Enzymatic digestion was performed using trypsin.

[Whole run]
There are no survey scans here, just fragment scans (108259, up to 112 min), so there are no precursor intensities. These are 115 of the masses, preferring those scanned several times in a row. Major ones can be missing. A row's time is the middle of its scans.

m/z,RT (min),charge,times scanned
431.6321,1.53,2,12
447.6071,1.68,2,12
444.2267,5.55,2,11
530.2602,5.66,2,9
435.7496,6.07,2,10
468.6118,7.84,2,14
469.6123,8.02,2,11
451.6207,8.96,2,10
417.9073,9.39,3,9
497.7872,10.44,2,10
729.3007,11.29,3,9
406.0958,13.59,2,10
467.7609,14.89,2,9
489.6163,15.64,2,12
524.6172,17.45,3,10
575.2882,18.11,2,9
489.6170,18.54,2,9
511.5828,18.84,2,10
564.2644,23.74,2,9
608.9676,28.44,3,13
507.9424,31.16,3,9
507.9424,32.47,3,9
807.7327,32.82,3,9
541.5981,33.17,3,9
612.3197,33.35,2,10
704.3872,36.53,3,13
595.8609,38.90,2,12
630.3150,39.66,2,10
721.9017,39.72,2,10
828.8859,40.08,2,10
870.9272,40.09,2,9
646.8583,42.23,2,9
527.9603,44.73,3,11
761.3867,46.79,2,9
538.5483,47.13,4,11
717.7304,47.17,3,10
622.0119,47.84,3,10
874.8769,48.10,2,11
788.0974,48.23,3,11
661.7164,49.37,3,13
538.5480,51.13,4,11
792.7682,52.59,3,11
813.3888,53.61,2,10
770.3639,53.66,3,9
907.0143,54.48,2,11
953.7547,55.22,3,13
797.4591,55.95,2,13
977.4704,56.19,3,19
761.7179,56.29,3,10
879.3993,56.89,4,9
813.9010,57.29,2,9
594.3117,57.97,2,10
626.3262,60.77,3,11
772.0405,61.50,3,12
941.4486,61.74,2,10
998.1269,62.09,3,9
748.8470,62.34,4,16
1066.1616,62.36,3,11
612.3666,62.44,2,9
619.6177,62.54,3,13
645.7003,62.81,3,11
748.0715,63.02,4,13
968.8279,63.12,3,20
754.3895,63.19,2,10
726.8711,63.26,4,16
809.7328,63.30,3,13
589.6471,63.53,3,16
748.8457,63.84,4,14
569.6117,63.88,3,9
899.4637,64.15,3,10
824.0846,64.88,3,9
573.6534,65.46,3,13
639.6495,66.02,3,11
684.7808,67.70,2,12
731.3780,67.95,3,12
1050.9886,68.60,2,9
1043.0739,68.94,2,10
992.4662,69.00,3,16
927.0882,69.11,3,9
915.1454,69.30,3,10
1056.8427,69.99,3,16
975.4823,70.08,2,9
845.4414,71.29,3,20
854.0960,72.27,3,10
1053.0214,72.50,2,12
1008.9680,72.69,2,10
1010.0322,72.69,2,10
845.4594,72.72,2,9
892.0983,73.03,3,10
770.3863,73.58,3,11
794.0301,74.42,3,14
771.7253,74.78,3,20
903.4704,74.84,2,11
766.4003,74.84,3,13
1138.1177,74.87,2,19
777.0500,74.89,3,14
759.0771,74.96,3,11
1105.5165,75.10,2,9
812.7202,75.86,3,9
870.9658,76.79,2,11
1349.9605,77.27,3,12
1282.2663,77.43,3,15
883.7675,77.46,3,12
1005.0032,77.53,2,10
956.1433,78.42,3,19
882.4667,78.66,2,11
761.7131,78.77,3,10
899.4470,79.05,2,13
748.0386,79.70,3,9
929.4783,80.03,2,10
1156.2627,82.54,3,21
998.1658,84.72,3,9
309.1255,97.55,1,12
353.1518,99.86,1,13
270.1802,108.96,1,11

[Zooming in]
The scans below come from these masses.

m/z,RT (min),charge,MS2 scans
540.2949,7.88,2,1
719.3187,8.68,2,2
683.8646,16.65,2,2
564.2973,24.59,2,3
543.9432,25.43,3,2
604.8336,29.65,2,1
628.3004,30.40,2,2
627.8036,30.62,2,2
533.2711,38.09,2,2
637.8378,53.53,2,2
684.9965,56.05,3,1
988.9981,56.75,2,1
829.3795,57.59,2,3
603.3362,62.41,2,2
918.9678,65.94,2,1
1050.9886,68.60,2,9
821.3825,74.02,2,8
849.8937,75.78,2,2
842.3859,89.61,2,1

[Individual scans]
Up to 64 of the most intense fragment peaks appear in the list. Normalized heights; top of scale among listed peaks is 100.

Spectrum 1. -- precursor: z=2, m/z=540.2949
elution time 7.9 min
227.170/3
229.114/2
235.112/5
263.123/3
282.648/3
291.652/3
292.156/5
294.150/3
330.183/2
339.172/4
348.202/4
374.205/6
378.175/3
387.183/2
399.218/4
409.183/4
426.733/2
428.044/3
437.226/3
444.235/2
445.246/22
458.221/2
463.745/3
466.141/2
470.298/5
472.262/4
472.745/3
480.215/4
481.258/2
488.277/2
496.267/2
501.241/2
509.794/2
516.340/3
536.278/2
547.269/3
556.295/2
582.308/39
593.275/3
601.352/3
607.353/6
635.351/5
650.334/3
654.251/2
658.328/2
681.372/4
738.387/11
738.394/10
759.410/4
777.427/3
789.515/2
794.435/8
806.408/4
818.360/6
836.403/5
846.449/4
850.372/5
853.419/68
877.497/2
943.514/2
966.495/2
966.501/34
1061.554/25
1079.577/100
Annotated peaks: y4 (374.205); y5 (445.246); y6 (582.308); y6++ (291.652); y7 (681.372); y8 (738.394); y9 (853.419); y10 (966.501); b2 (227.170); b4 (399.218); b6 (635.351); b8 (777.427); y9-NH3 (836.403); b8-H2O (759.410); b10-H2O++ (444.235); a6 (607.353); internal-ID (229.114)
Candidates, best first:
1) IIDGVHAAGAR (prob. 99%)

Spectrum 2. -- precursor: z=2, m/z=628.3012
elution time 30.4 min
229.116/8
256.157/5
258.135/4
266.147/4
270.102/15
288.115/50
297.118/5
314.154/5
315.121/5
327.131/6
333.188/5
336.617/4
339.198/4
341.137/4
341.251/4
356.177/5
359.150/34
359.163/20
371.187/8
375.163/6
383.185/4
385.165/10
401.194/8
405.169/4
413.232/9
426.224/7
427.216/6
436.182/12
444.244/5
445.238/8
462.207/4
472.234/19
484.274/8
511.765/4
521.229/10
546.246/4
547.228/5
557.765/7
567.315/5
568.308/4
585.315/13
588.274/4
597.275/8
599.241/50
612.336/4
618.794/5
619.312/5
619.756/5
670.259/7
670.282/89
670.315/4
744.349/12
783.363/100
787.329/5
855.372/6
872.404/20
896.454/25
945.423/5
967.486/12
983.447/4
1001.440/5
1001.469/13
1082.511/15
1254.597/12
Annotated peaks: y3 (436.182); y4 (599.241); y5 (670.282); y6 (783.363); y7 (896.454); y8 (967.486); y9 (1082.511); b3 (288.115); b4 (359.150); b5 (472.234); b6 (585.315); y5-NH3++ (327.131); y6-H2O++ (383.185); b3-H2O (270.102); b4-H2O (341.137); b6-H2O (567.315); a5 (444.244); precursor-H2O++ (618.794); precursor (1254.597); internal-DALL (413.232)
Candidates, best first:
1) ATDALLAYC[Carbamidomethyl]EK via the M+1 peak (prob. 99%)

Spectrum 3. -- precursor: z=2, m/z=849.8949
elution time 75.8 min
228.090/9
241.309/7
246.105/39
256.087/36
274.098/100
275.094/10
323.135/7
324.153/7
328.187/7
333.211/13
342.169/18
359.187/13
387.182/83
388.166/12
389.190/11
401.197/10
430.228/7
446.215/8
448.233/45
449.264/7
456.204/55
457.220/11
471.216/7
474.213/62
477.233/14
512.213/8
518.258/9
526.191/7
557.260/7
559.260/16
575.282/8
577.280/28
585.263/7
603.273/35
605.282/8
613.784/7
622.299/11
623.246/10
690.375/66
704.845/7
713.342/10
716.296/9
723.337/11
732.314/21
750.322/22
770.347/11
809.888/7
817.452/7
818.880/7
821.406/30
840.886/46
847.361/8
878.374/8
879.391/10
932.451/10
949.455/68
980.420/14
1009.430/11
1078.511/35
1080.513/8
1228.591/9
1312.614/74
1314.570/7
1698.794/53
Annotated peaks: y3 (333.211); y4 (448.233); y5 (577.280); y6 (690.375); y7 (821.406); y8 (949.455); y9 (1078.511); y11 (1312.614); y12++ (713.342); b2 (274.098); b3 (387.182); b4 (474.213); b6 (750.322); b7 (878.374); b8 (1009.430); y4-H2O (430.228); y5-H2O (559.260); y8-NH3 (932.451); y12-NH3++ (704.845); b2-H2O (256.087); b4-H2O (456.204); b5-H2O (603.273); b6-H2O (732.314); a2 (246.105); a3 (359.187); precursor-H2O++ (840.886); internal-ELSF (477.233)
Candidates, best first:
1) [Carbamidomethyl]-SELSFEQMLEDSVK (prob. 75%)

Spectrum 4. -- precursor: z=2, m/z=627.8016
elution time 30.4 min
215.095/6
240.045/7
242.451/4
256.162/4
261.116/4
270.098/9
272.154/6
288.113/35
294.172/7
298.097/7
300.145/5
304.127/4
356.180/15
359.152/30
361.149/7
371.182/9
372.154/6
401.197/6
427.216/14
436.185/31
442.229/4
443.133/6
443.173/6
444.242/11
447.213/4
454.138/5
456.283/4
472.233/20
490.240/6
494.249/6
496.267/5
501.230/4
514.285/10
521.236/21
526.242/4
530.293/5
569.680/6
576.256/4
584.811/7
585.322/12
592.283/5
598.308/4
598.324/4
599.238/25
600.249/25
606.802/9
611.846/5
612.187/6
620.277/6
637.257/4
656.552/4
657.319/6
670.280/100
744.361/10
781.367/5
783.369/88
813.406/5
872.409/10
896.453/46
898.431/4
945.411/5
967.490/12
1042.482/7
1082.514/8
Annotated peaks: y3 (436.185); y4 (599.238); y5 (670.280); y6 (783.369); y7 (896.453); y8 (967.490); y9 (1082.514); y10++ (592.283); b3 (288.113); b4 (359.152); b5 (472.233); b6 (585.322); a5 (444.242)
Candidates, best first:
1) ATDALLAYC[Carbamidomethyl]EK (prob. 99%)

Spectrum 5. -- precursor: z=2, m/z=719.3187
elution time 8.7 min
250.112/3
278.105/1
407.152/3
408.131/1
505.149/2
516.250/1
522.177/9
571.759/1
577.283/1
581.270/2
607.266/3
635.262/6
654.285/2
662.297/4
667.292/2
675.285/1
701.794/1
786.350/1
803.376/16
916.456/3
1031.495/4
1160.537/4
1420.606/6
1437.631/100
Annotated peaks: y4 (577.283); y6 (803.376); y7 (916.456); y8 (1031.495); y8++ (516.250); y9 (1160.537); y10++ (662.297); b3 (407.152); b4 (522.177); b5 (635.262); y6-NH3 (786.350); y9-H2O++ (571.759); b4-NH3 (505.149); a2 (250.112); a5 (607.266); precursor (1437.631)
Candidates, best first:
1) NYEDLPENC[Carbamidomethyl]RK (prob. 98%)

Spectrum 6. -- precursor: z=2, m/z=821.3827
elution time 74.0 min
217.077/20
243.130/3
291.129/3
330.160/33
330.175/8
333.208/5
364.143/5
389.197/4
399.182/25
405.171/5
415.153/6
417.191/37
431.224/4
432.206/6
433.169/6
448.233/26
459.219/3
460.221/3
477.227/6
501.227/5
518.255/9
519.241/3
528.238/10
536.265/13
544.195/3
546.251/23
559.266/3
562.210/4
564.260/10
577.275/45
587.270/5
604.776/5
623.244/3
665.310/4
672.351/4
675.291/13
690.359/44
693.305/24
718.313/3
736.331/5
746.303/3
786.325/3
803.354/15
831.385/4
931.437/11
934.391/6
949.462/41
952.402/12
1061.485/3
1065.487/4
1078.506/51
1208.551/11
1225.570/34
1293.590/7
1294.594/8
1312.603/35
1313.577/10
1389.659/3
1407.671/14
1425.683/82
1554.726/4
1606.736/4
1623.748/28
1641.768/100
Annotated peaks: y3 (333.208); y4 (448.233); y5 (577.275); y6 (690.359); y8 (949.462); y9 (1078.506); y10 (1225.570); y11 (1312.603); y12 (1425.683); y13 (1554.726); b2 (217.077); b3 (330.160); b4 (417.191); b5 (564.260); b6 (693.305); b8 (952.402); b9 (1065.487); y5-H2O (559.266); y6-H2O (672.351); y8-H2O (931.437); y9-NH3 (1061.485); y10-NH3 (1208.551); y10-NH3++ (604.776); y11-H2O (1294.594); y12-H2O (1407.671); b4-H2O (399.182); b5-H2O (546.251); b6-H2O (675.291); b7-H2O (803.354); b8-H2O (934.391); a4 (389.197); a5 (536.265); a6 (665.310); internal-EL (243.130); internal-FEQ (405.171); internal-ELSF (477.227)
Candidates, best first:
1) SELSFEQMLEDSVK (prob. 99%)

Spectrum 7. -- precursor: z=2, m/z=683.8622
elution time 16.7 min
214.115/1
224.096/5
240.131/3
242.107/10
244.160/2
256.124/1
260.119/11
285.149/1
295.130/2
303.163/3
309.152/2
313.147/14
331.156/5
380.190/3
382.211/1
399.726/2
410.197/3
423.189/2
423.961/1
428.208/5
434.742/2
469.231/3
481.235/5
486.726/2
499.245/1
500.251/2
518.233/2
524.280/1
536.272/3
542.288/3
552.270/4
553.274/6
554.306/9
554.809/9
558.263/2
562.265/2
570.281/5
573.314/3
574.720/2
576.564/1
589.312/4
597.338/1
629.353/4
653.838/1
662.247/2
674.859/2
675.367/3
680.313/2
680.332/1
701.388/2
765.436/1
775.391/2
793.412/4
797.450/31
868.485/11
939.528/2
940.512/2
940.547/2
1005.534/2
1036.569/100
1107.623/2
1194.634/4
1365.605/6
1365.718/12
Annotated peaks: y2 (244.160); y6 (629.353); y8 (797.450); y9 (868.485); y9++ (434.742); y10 (939.528); y11 (1036.569); y12++ (554.306); y13 (1194.634); b3 (260.119); b4 (331.156); b5 (428.208); b6 (499.245); b7 (570.281); y13-NH3++ (589.312); b3-H2O (242.107); b4-H2O (313.147); b5-H2O (410.197); b6-H2O (481.235); b7-H2O (552.270); a4 (303.163); a7 (542.288); precursor-H2O++ (674.859); internal-APA (240.131); internal-SAP (256.124); y12++ M+1 (554.809); precursor-H2O++ M+1 (675.367)
Candidates, best first:
1) ATSAPAAPAGNTIPK (prob. 99%)

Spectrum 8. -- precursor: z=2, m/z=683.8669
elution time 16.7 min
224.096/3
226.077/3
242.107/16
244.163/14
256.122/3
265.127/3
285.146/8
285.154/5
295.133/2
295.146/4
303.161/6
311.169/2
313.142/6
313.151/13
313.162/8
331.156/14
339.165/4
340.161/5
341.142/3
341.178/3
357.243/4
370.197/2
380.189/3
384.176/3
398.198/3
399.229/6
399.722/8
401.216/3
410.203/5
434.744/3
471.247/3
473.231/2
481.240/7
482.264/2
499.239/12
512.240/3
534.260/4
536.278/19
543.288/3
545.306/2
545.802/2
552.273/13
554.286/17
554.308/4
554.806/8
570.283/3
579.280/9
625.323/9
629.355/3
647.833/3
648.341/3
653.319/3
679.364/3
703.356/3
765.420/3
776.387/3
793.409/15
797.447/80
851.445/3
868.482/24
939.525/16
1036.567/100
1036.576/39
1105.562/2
Same precursor as scan 7 and at about the same time. The peaks in common include that scan's y2, y6, y8, y9, y9++, y10, y11 and y12++.
Annotated peaks: y2 (244.163); y3 (357.243); y6 (629.355); y8 (797.447); y8++ (399.229); y9 (868.482); y9++ (434.744); y10 (939.525); y11 (1036.576); y12++ (554.308); y14++ (648.341); b4 (331.156); b6 (499.239); b7 (570.283); y9-NH3 (851.445); y12-H2O++ (545.306); y12-NH3++ (545.802); b3-H2O (242.107); b4-H2O (313.151); b5-H2O (410.203); b6-H2O (481.240); b7-H2O (552.273); b13-H2O (1105.562); internal-APAA (311.169); internal-PAGN (340.161); internal-PAGNTI (554.286)
Candidates, best first:
1) ATSAPAAPAGNTIPK (prob. 99%)

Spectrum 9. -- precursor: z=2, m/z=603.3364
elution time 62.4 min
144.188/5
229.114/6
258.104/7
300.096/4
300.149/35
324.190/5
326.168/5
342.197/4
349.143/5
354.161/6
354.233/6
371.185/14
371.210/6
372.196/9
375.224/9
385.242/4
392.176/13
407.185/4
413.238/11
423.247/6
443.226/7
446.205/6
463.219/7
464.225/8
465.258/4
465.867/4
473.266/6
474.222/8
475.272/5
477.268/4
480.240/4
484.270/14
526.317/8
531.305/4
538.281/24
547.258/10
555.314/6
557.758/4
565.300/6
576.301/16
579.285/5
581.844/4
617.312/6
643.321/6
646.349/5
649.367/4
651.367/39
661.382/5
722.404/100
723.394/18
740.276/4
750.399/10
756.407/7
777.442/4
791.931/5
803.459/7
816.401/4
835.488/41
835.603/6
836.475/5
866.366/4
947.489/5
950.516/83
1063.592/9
Annotated peaks: y3 (375.224); y4 (538.281); y5 (651.367); y6 (722.404); y7 (835.488); y8 (950.516); y9 (1063.592); b4 (371.185); b5 (484.270); b6 (555.314); internal-IDI (342.197); internal-LYD (392.176); internal-AIDI (413.238); internal-ALYD (463.219)
Candidates, best first:
1) AAIDIALYDIK (prob. 99%)

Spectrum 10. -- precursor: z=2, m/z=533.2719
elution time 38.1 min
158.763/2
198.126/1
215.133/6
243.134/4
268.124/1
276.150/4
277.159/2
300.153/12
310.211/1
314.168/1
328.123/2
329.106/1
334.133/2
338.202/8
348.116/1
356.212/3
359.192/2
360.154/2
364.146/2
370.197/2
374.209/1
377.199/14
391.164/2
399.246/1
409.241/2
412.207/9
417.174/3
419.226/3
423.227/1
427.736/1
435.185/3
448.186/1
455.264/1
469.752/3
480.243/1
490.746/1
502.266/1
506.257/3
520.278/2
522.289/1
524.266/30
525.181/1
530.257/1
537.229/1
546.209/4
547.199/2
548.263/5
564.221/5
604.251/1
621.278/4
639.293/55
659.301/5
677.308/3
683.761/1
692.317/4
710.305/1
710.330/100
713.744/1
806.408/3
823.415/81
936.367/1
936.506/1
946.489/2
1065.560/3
Annotated peaks: y2 (276.150); y3 (377.199); y4 (524.266); y5 (639.293); y6 (710.330); y7 (823.415); y7++ (412.207); y8 (936.506); b2 (243.134); b3 (356.212); y3-H2O (359.192); y4-H2O (506.257); y5-H2O (621.278); y6-H2O (692.317); y7-NH3 (806.408); b3-H2O (338.202); b4-H2O (409.241); internal-LAD (300.153); internal-DFT (364.146); internal-ADFT (435.185)
Candidates, best first:
1) EILADFTEK (prob. 99%)

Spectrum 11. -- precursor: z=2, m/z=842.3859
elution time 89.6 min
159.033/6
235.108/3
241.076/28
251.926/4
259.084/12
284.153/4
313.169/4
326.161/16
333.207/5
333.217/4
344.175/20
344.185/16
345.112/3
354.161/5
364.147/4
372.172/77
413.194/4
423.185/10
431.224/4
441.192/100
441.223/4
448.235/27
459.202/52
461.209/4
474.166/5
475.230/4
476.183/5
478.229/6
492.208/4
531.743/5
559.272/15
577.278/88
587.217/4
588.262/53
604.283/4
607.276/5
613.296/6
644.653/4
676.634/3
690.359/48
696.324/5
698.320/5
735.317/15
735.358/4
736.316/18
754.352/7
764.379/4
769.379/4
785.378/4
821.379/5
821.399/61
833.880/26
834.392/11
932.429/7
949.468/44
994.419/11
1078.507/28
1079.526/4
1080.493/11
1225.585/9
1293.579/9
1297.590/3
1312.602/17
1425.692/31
Against scan 6, the neutral mass is about 42.01 Da heavier. Recurring here: scan 6's y4, y5, y6, y8, y9, y10, y11 and y12. Shifted by that mass: scan 6's b3 to 372.172, b4 to 459.202, b6 to 735.317, b8 to 994.419.
Annotated peaks: y3 (333.217); y4 (448.235); y5 (577.278); y6 (690.359); y7 (821.399); y8 (949.468); y8++ (475.230); y9 (1078.507); y10 (1225.585); y10++ (613.296); y11 (1312.602); y12 (1425.692); b3 (372.172); b4 (459.202); b6 (735.317); b8 (994.419); y5-H2O (559.272); y8-NH3 (932.429); y10-H2O++ (604.283); b3-H2O (354.161); b4-H2O (441.192); b5-H2O (588.262); a3 (344.185); precursor-NH3++ (833.880); internal-SF (235.108); internal-SFE (364.147); internal-SFEQ (492.208)
Candidates, best first:
1) [Acetyl]-SELSFEQMLEDSVK (prob. 99%)

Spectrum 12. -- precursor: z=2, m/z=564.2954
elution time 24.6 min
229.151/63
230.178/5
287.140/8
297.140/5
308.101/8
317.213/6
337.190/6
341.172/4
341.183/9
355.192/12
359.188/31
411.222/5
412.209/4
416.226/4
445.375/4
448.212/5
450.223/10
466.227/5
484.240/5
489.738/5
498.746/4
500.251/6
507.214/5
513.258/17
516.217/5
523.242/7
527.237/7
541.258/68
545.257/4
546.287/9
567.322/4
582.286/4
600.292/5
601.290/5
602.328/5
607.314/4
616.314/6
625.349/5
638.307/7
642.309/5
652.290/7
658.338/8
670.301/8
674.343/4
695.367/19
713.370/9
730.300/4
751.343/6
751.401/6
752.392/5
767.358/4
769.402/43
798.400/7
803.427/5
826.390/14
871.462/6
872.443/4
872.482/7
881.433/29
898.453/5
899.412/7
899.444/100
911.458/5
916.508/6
Annotated peaks: y2 (229.151); y8 (769.402); y9 (898.453); b3 (359.188); b5 (513.258); b6 (600.292); b7 (713.370); b9 (899.444); b9++ (450.223); b10++ (498.746); y8-H2O (751.401); b3-H2O (341.183); b6-H2O (582.286); b7-H2O (695.367); b8-H2O (752.392); b9-H2O (881.433); b10-H2O++ (489.738); internal-KEP (355.192); internal-PGSLGE (541.258)
Candidates, best first:
1) TKEPGSLGEPL (prob. 99%)

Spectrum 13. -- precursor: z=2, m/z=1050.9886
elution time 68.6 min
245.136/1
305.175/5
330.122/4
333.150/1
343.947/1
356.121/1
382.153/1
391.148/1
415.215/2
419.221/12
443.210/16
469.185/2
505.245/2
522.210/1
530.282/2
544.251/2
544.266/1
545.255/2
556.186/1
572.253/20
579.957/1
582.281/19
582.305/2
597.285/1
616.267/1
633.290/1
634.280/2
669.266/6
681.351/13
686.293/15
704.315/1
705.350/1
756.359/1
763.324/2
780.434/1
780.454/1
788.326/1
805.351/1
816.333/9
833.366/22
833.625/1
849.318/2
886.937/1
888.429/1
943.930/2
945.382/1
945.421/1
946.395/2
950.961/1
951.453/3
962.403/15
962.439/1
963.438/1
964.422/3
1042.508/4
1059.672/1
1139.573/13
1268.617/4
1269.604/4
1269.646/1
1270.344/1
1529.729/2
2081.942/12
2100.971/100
Annotated peaks: y3 (305.175); y4 (419.221); y5 (582.281); y6 (681.351); y7 (780.434); y9 (1042.508); y10 (1139.573); y11 (1268.617); y13 (1529.729); y16++ (950.961); b3 (330.122); b4 (443.210); b5 (572.253); b6 (686.293); b7 (833.366); b8 (962.403); y13-H2O++ (756.359); b6-NH3 (669.266); b7-NH3 (816.333); b8-NH3 (945.382); a4 (415.215); precursor (2100.971)
Candidates, best first:
1) AEELENFEPDFVVYNASK (prob. 99%)

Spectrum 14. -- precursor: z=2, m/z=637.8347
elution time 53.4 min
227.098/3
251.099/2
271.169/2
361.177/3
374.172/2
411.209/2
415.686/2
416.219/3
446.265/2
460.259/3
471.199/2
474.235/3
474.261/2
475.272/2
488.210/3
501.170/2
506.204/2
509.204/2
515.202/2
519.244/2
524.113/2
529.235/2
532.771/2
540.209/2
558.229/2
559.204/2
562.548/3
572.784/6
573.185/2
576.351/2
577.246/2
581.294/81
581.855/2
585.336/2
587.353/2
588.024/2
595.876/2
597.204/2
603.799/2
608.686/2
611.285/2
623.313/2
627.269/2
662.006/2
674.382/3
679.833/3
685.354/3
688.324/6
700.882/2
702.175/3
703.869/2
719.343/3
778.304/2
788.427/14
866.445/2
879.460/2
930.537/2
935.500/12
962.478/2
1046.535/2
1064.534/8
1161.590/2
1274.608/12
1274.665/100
Annotated peaks: y3 (361.177); y4 (474.261); y5 (587.353); y6 (674.382); y7 (788.427); y8 (935.500); y9 (1064.534); y9++ (532.771); y10 (1161.590); y10++ (581.294); b6 (688.324); y9-H2O (1046.535); y10-NH3++ (572.784); precursor (1274.665); internal-PEF (374.172); internal-PEFN (488.210)
Candidates, best first:
1) IPEFNSIIGQ[Deamidated]R (prob. 98%)

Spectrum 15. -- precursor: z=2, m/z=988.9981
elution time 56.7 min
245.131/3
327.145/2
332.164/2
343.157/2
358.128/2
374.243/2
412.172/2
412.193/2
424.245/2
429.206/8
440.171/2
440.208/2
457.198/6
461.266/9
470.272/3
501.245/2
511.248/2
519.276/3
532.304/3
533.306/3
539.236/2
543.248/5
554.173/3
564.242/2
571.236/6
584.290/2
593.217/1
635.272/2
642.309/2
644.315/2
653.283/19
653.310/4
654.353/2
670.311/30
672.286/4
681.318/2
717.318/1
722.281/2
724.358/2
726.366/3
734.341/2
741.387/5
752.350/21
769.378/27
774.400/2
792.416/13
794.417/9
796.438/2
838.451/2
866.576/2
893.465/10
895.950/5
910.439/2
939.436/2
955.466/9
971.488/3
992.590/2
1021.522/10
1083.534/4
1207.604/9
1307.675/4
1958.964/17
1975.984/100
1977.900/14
Annotated peaks: no ion series assigned
Candidates, best first: unassigned

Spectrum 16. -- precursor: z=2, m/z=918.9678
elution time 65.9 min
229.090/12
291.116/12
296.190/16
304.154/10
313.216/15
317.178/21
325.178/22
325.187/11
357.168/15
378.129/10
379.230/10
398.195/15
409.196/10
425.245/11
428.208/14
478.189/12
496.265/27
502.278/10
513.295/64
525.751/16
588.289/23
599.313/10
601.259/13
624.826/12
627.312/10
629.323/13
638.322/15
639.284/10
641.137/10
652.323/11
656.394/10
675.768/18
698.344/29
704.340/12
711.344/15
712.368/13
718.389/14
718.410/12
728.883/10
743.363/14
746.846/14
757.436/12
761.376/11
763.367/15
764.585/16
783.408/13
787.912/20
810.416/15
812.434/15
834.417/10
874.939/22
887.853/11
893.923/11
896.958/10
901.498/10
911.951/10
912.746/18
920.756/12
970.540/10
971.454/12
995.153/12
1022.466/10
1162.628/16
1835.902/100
Annotated peaks: no ion series assigned
Candidates, best first: not identified

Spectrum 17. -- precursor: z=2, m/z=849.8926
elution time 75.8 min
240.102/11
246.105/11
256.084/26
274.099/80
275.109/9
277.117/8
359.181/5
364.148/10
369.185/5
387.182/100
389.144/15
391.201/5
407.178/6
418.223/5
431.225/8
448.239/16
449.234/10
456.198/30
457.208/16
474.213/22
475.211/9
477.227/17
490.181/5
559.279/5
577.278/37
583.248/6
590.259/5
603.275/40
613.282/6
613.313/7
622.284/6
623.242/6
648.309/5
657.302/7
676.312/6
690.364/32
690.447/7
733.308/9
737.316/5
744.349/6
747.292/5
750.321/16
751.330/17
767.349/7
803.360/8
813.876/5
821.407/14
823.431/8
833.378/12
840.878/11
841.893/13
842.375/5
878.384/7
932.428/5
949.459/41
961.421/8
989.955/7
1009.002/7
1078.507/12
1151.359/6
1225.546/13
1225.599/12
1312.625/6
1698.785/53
Against scan 6, the neutral mass is about 57.02 Da heavier. Shared peaks include that scan's y4, y5, y6, y8, y9 and y11. Shifted by that mass: scan 6's b2 to 274.099, b3 to 387.182, b4 to 474.213, b6 to 750.321.
Annotated peaks: y4 (448.239); y5 (577.278); y6 (690.364); y7 (821.407); y8 (949.459); y9 (1078.507); y10 (1225.599); y10++ (613.282); y11 (1312.625); b2 (274.099); b3 (387.182); b4 (474.213); b6 (750.321); b7 (878.384); y5-H2O (559.279); y8-NH3 (932.428); b4-H2O (456.198); b5-H2O (603.275); a2 (246.105); precursor-H2O++ (840.878); precursor (1698.785); internal-FE (277.117); internal-SFE (364.148); internal-EQM (389.144)
Candidates, best first:
1) [Carbamidomethyl]-SELSFEQMLEDSVK (prob. 75%)

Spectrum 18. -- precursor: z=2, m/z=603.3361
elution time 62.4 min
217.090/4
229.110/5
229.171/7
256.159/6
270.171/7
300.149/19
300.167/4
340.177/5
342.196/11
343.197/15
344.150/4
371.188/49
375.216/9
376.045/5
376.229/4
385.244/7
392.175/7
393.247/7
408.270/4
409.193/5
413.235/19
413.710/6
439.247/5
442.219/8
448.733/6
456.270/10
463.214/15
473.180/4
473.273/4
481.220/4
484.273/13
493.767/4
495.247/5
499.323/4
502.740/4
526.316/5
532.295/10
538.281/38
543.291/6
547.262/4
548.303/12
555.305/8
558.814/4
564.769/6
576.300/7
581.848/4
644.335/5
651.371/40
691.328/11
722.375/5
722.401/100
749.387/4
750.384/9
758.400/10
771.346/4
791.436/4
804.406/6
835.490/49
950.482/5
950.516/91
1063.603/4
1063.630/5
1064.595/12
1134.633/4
The same precursor as scan 9 and at about the same time. Recurring here: scan 9's b6, y3, y4, y5, y6, y7, y8 and y9.
Annotated peaks: y3 (375.216); y4 (538.281); y5 (651.371); y6 (722.401); y7 (835.490); y8 (950.516); y9 (1063.603); y9++ (532.295); y10 (1134.633); b3 (256.159); b4 (371.188); b5 (484.273); b6 (555.305); y10-H2O++ (558.814); a4 (343.197); internal-AIDI (413.235); internal-ALYD (463.214)
Candidates, best first:
1) AAIDIALYDIK (prob. 99%)

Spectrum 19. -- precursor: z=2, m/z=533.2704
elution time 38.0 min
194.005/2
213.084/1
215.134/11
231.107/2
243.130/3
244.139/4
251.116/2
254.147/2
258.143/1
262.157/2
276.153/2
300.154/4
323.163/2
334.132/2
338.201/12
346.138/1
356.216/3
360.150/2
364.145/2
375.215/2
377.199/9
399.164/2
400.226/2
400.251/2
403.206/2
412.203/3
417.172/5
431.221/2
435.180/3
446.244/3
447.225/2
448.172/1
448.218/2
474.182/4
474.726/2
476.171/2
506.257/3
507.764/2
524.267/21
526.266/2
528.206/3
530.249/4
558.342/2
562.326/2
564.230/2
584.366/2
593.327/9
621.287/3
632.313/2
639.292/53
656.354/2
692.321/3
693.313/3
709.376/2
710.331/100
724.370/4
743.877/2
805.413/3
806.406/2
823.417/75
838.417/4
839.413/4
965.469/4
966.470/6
The same precursor as scan 10 and at about the same time. Recurring here: that scan's b2, b3, y2, y3, y4, y5, y6 and y7.
Annotated peaks: y2 (276.153); y3 (377.199); y4 (524.267); y5 (639.292); y6 (710.331); y7 (823.417); b2 (243.130); b3 (356.216); y2-H2O (258.143); y4-H2O (506.257); y5-H2O (621.287); y6-H2O (692.321); y6-NH3 (693.313); y7-H2O (805.413); y7-H2O++ (403.206); b3-H2O (338.201); a2 (215.134); internal-LAD (300.154); internal-DFT-H2O (346.138); internal-DFT (364.145)
Candidates, best first:
1) EILADFTEK (prob. 99%)

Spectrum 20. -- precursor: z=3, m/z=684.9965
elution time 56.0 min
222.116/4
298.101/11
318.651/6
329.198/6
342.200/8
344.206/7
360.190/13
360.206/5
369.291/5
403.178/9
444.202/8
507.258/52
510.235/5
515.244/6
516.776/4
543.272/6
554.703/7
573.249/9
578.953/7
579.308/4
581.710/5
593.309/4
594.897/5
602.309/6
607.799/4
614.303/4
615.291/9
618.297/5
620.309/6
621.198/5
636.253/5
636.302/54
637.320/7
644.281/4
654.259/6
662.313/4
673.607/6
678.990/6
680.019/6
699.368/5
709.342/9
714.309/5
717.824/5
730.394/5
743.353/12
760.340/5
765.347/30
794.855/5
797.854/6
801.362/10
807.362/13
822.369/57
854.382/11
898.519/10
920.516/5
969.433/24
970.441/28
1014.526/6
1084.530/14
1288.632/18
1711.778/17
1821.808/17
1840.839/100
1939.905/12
Annotated peaks: y4 (507.258); y5 (636.302); y5++ (318.651); y6 (765.347); y7 (822.369); y8 (969.433); y15 (1711.778); y16 (1840.839); y17 (1939.905); y17++ (970.441); b3 (342.200); b10 (1084.530); b12 (1288.632); b13++ (709.342); y5-H2O (618.297); y7-NH3++ (403.178); y14-H2O++ (797.854); b11-NH3++ (607.799); precursor-H2O+++ (678.990); internal-KEAD (444.202)
Candidates, best first:
1) LVEVEKEADAFGEEFANR (prob. 90%)

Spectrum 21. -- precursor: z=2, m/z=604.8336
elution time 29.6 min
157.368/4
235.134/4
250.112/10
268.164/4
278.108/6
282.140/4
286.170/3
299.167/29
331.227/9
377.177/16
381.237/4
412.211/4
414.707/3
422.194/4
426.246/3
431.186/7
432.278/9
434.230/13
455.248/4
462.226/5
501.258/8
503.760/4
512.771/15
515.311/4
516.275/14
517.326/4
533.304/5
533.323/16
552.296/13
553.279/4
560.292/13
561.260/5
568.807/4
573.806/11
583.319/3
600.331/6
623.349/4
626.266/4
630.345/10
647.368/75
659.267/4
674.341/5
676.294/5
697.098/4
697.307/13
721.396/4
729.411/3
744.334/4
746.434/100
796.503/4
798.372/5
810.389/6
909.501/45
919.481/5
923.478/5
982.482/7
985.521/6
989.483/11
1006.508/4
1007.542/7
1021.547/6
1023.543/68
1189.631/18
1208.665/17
Annotated peaks: y3 (331.227); y4 (432.278); y5 (533.323); y6 (647.368); y7 (746.434); y8 (909.501); y8++ (455.248); y9 (1023.543); y10++ (568.807); b3 (299.167); b4 (462.226); y5-H2O (515.311); y6-NH3 (630.345); y7-NH3 (729.411); y9-NH3 (1006.508); y9-NH3++ (503.760); y10-NH3++ (560.292); b3-NH3 (282.140); internal-TLA-H2O (268.164); internal-NY (278.108); internal-TLA (286.170); internal-NYV (377.177)
Candidates, best first:
1) ALNYVNTTLAK via the M+1 peak (prob. 99%)

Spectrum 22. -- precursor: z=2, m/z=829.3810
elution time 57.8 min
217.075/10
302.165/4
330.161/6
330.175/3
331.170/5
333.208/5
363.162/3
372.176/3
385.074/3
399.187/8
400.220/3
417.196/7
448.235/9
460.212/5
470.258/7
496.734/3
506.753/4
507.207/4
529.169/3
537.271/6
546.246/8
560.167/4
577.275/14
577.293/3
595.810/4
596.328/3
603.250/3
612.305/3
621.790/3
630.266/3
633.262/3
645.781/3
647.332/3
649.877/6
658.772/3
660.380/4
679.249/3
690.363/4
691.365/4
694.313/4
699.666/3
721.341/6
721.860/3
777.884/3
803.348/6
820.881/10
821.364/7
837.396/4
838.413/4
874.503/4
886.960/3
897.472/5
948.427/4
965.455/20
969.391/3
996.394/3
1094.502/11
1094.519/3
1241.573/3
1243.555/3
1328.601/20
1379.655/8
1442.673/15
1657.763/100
Against scan 6, this peptide measures about 16.00 Da heavier. Recurring here: that scan's b3, b4, y3, y4, y5 and y6. Shifted by that mass: scan 6's y8 to 965.455, y9 to 1094.502, y10 to 1241.573, y11 to 1328.601.
Annotated peaks: y3 (333.208); y4 (448.235); y5 (577.275); y6 (690.363); y7 (837.396); y8 (965.455); y9 (1094.502); y10 (1241.573); y11 (1328.601); y12++ (721.341); b3 (330.161); b4 (417.196); b7 (821.364); y8-NH3 (948.427); b4-H2O (399.187); b5-H2O (546.246); b7-H2O (803.348); a3 (302.165); precursor-NH3++ (820.881); precursor (1657.763)
Candidates, best first:
1) SELSFEQM[Oxidation]LEDSVK (prob. 99%)

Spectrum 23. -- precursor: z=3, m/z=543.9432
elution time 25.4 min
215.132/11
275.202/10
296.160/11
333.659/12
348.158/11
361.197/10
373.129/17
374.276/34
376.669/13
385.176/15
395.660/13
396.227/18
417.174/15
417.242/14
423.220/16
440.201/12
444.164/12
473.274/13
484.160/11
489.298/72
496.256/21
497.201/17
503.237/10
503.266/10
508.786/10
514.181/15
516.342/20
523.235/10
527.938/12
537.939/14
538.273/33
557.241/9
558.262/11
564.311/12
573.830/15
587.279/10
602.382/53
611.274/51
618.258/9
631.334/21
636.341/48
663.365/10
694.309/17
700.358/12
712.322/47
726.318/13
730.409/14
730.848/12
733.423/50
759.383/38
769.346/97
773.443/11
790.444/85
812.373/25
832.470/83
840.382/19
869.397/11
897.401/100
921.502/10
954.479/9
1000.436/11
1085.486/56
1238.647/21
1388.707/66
Annotated peaks: y2 (275.202); y3 (374.276); y4 (489.298); y5 (602.382); y6 (733.423); y7 (790.444); b4 (496.256); b5 (611.274); b6 (712.322); b7 (769.346); b7++ (385.176); b8 (840.382); b9 (897.401); b6-H2O (694.309); b9-H2O++ (440.201); precursor-H2O+++ (537.939); precursor-NH3+++ (538.273)
Candidates, best first:
1) [Gln->pyro-Glu]-QVREDTGAGMLDVKK (prob. 99%)

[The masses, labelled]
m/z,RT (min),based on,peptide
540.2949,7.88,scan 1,IIDGVHAAGAR
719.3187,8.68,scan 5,NYEDLPENC[Carbamidomethyl]RK
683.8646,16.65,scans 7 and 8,ATSAPAAPAGNTIPK
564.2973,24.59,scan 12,TKEPGSLGEPL
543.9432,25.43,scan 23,[Gln->pyro-Glu]-QVREDTGAGMLDVKK
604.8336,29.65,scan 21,ALNYVNTTLAK via the M+1 peak
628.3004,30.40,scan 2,ATDALLAYC[Carbamidomethyl]EK via the M+1 peak
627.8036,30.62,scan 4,ATDALLAYC[Carbamidomethyl]EK
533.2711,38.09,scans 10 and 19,EILADFTEK
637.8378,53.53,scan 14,IPEFNSIIGQ[Deamidated]R
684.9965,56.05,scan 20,LVEVEKEADAFGEEFANR
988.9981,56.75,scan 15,not assigned
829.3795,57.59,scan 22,SELSFEQM[Oxidation]LEDSVK
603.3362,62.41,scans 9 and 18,AAIDIALYDIK
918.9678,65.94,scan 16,not assigned
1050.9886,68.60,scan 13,AEELENFEPDFVVYNASK
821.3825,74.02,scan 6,SELSFEQMLEDSVK
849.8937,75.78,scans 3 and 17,[Carbamidomethyl]-SELSFEQMLEDSVK (uncertain)
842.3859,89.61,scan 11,[Acetyl]-SELSFEQMLEDSVK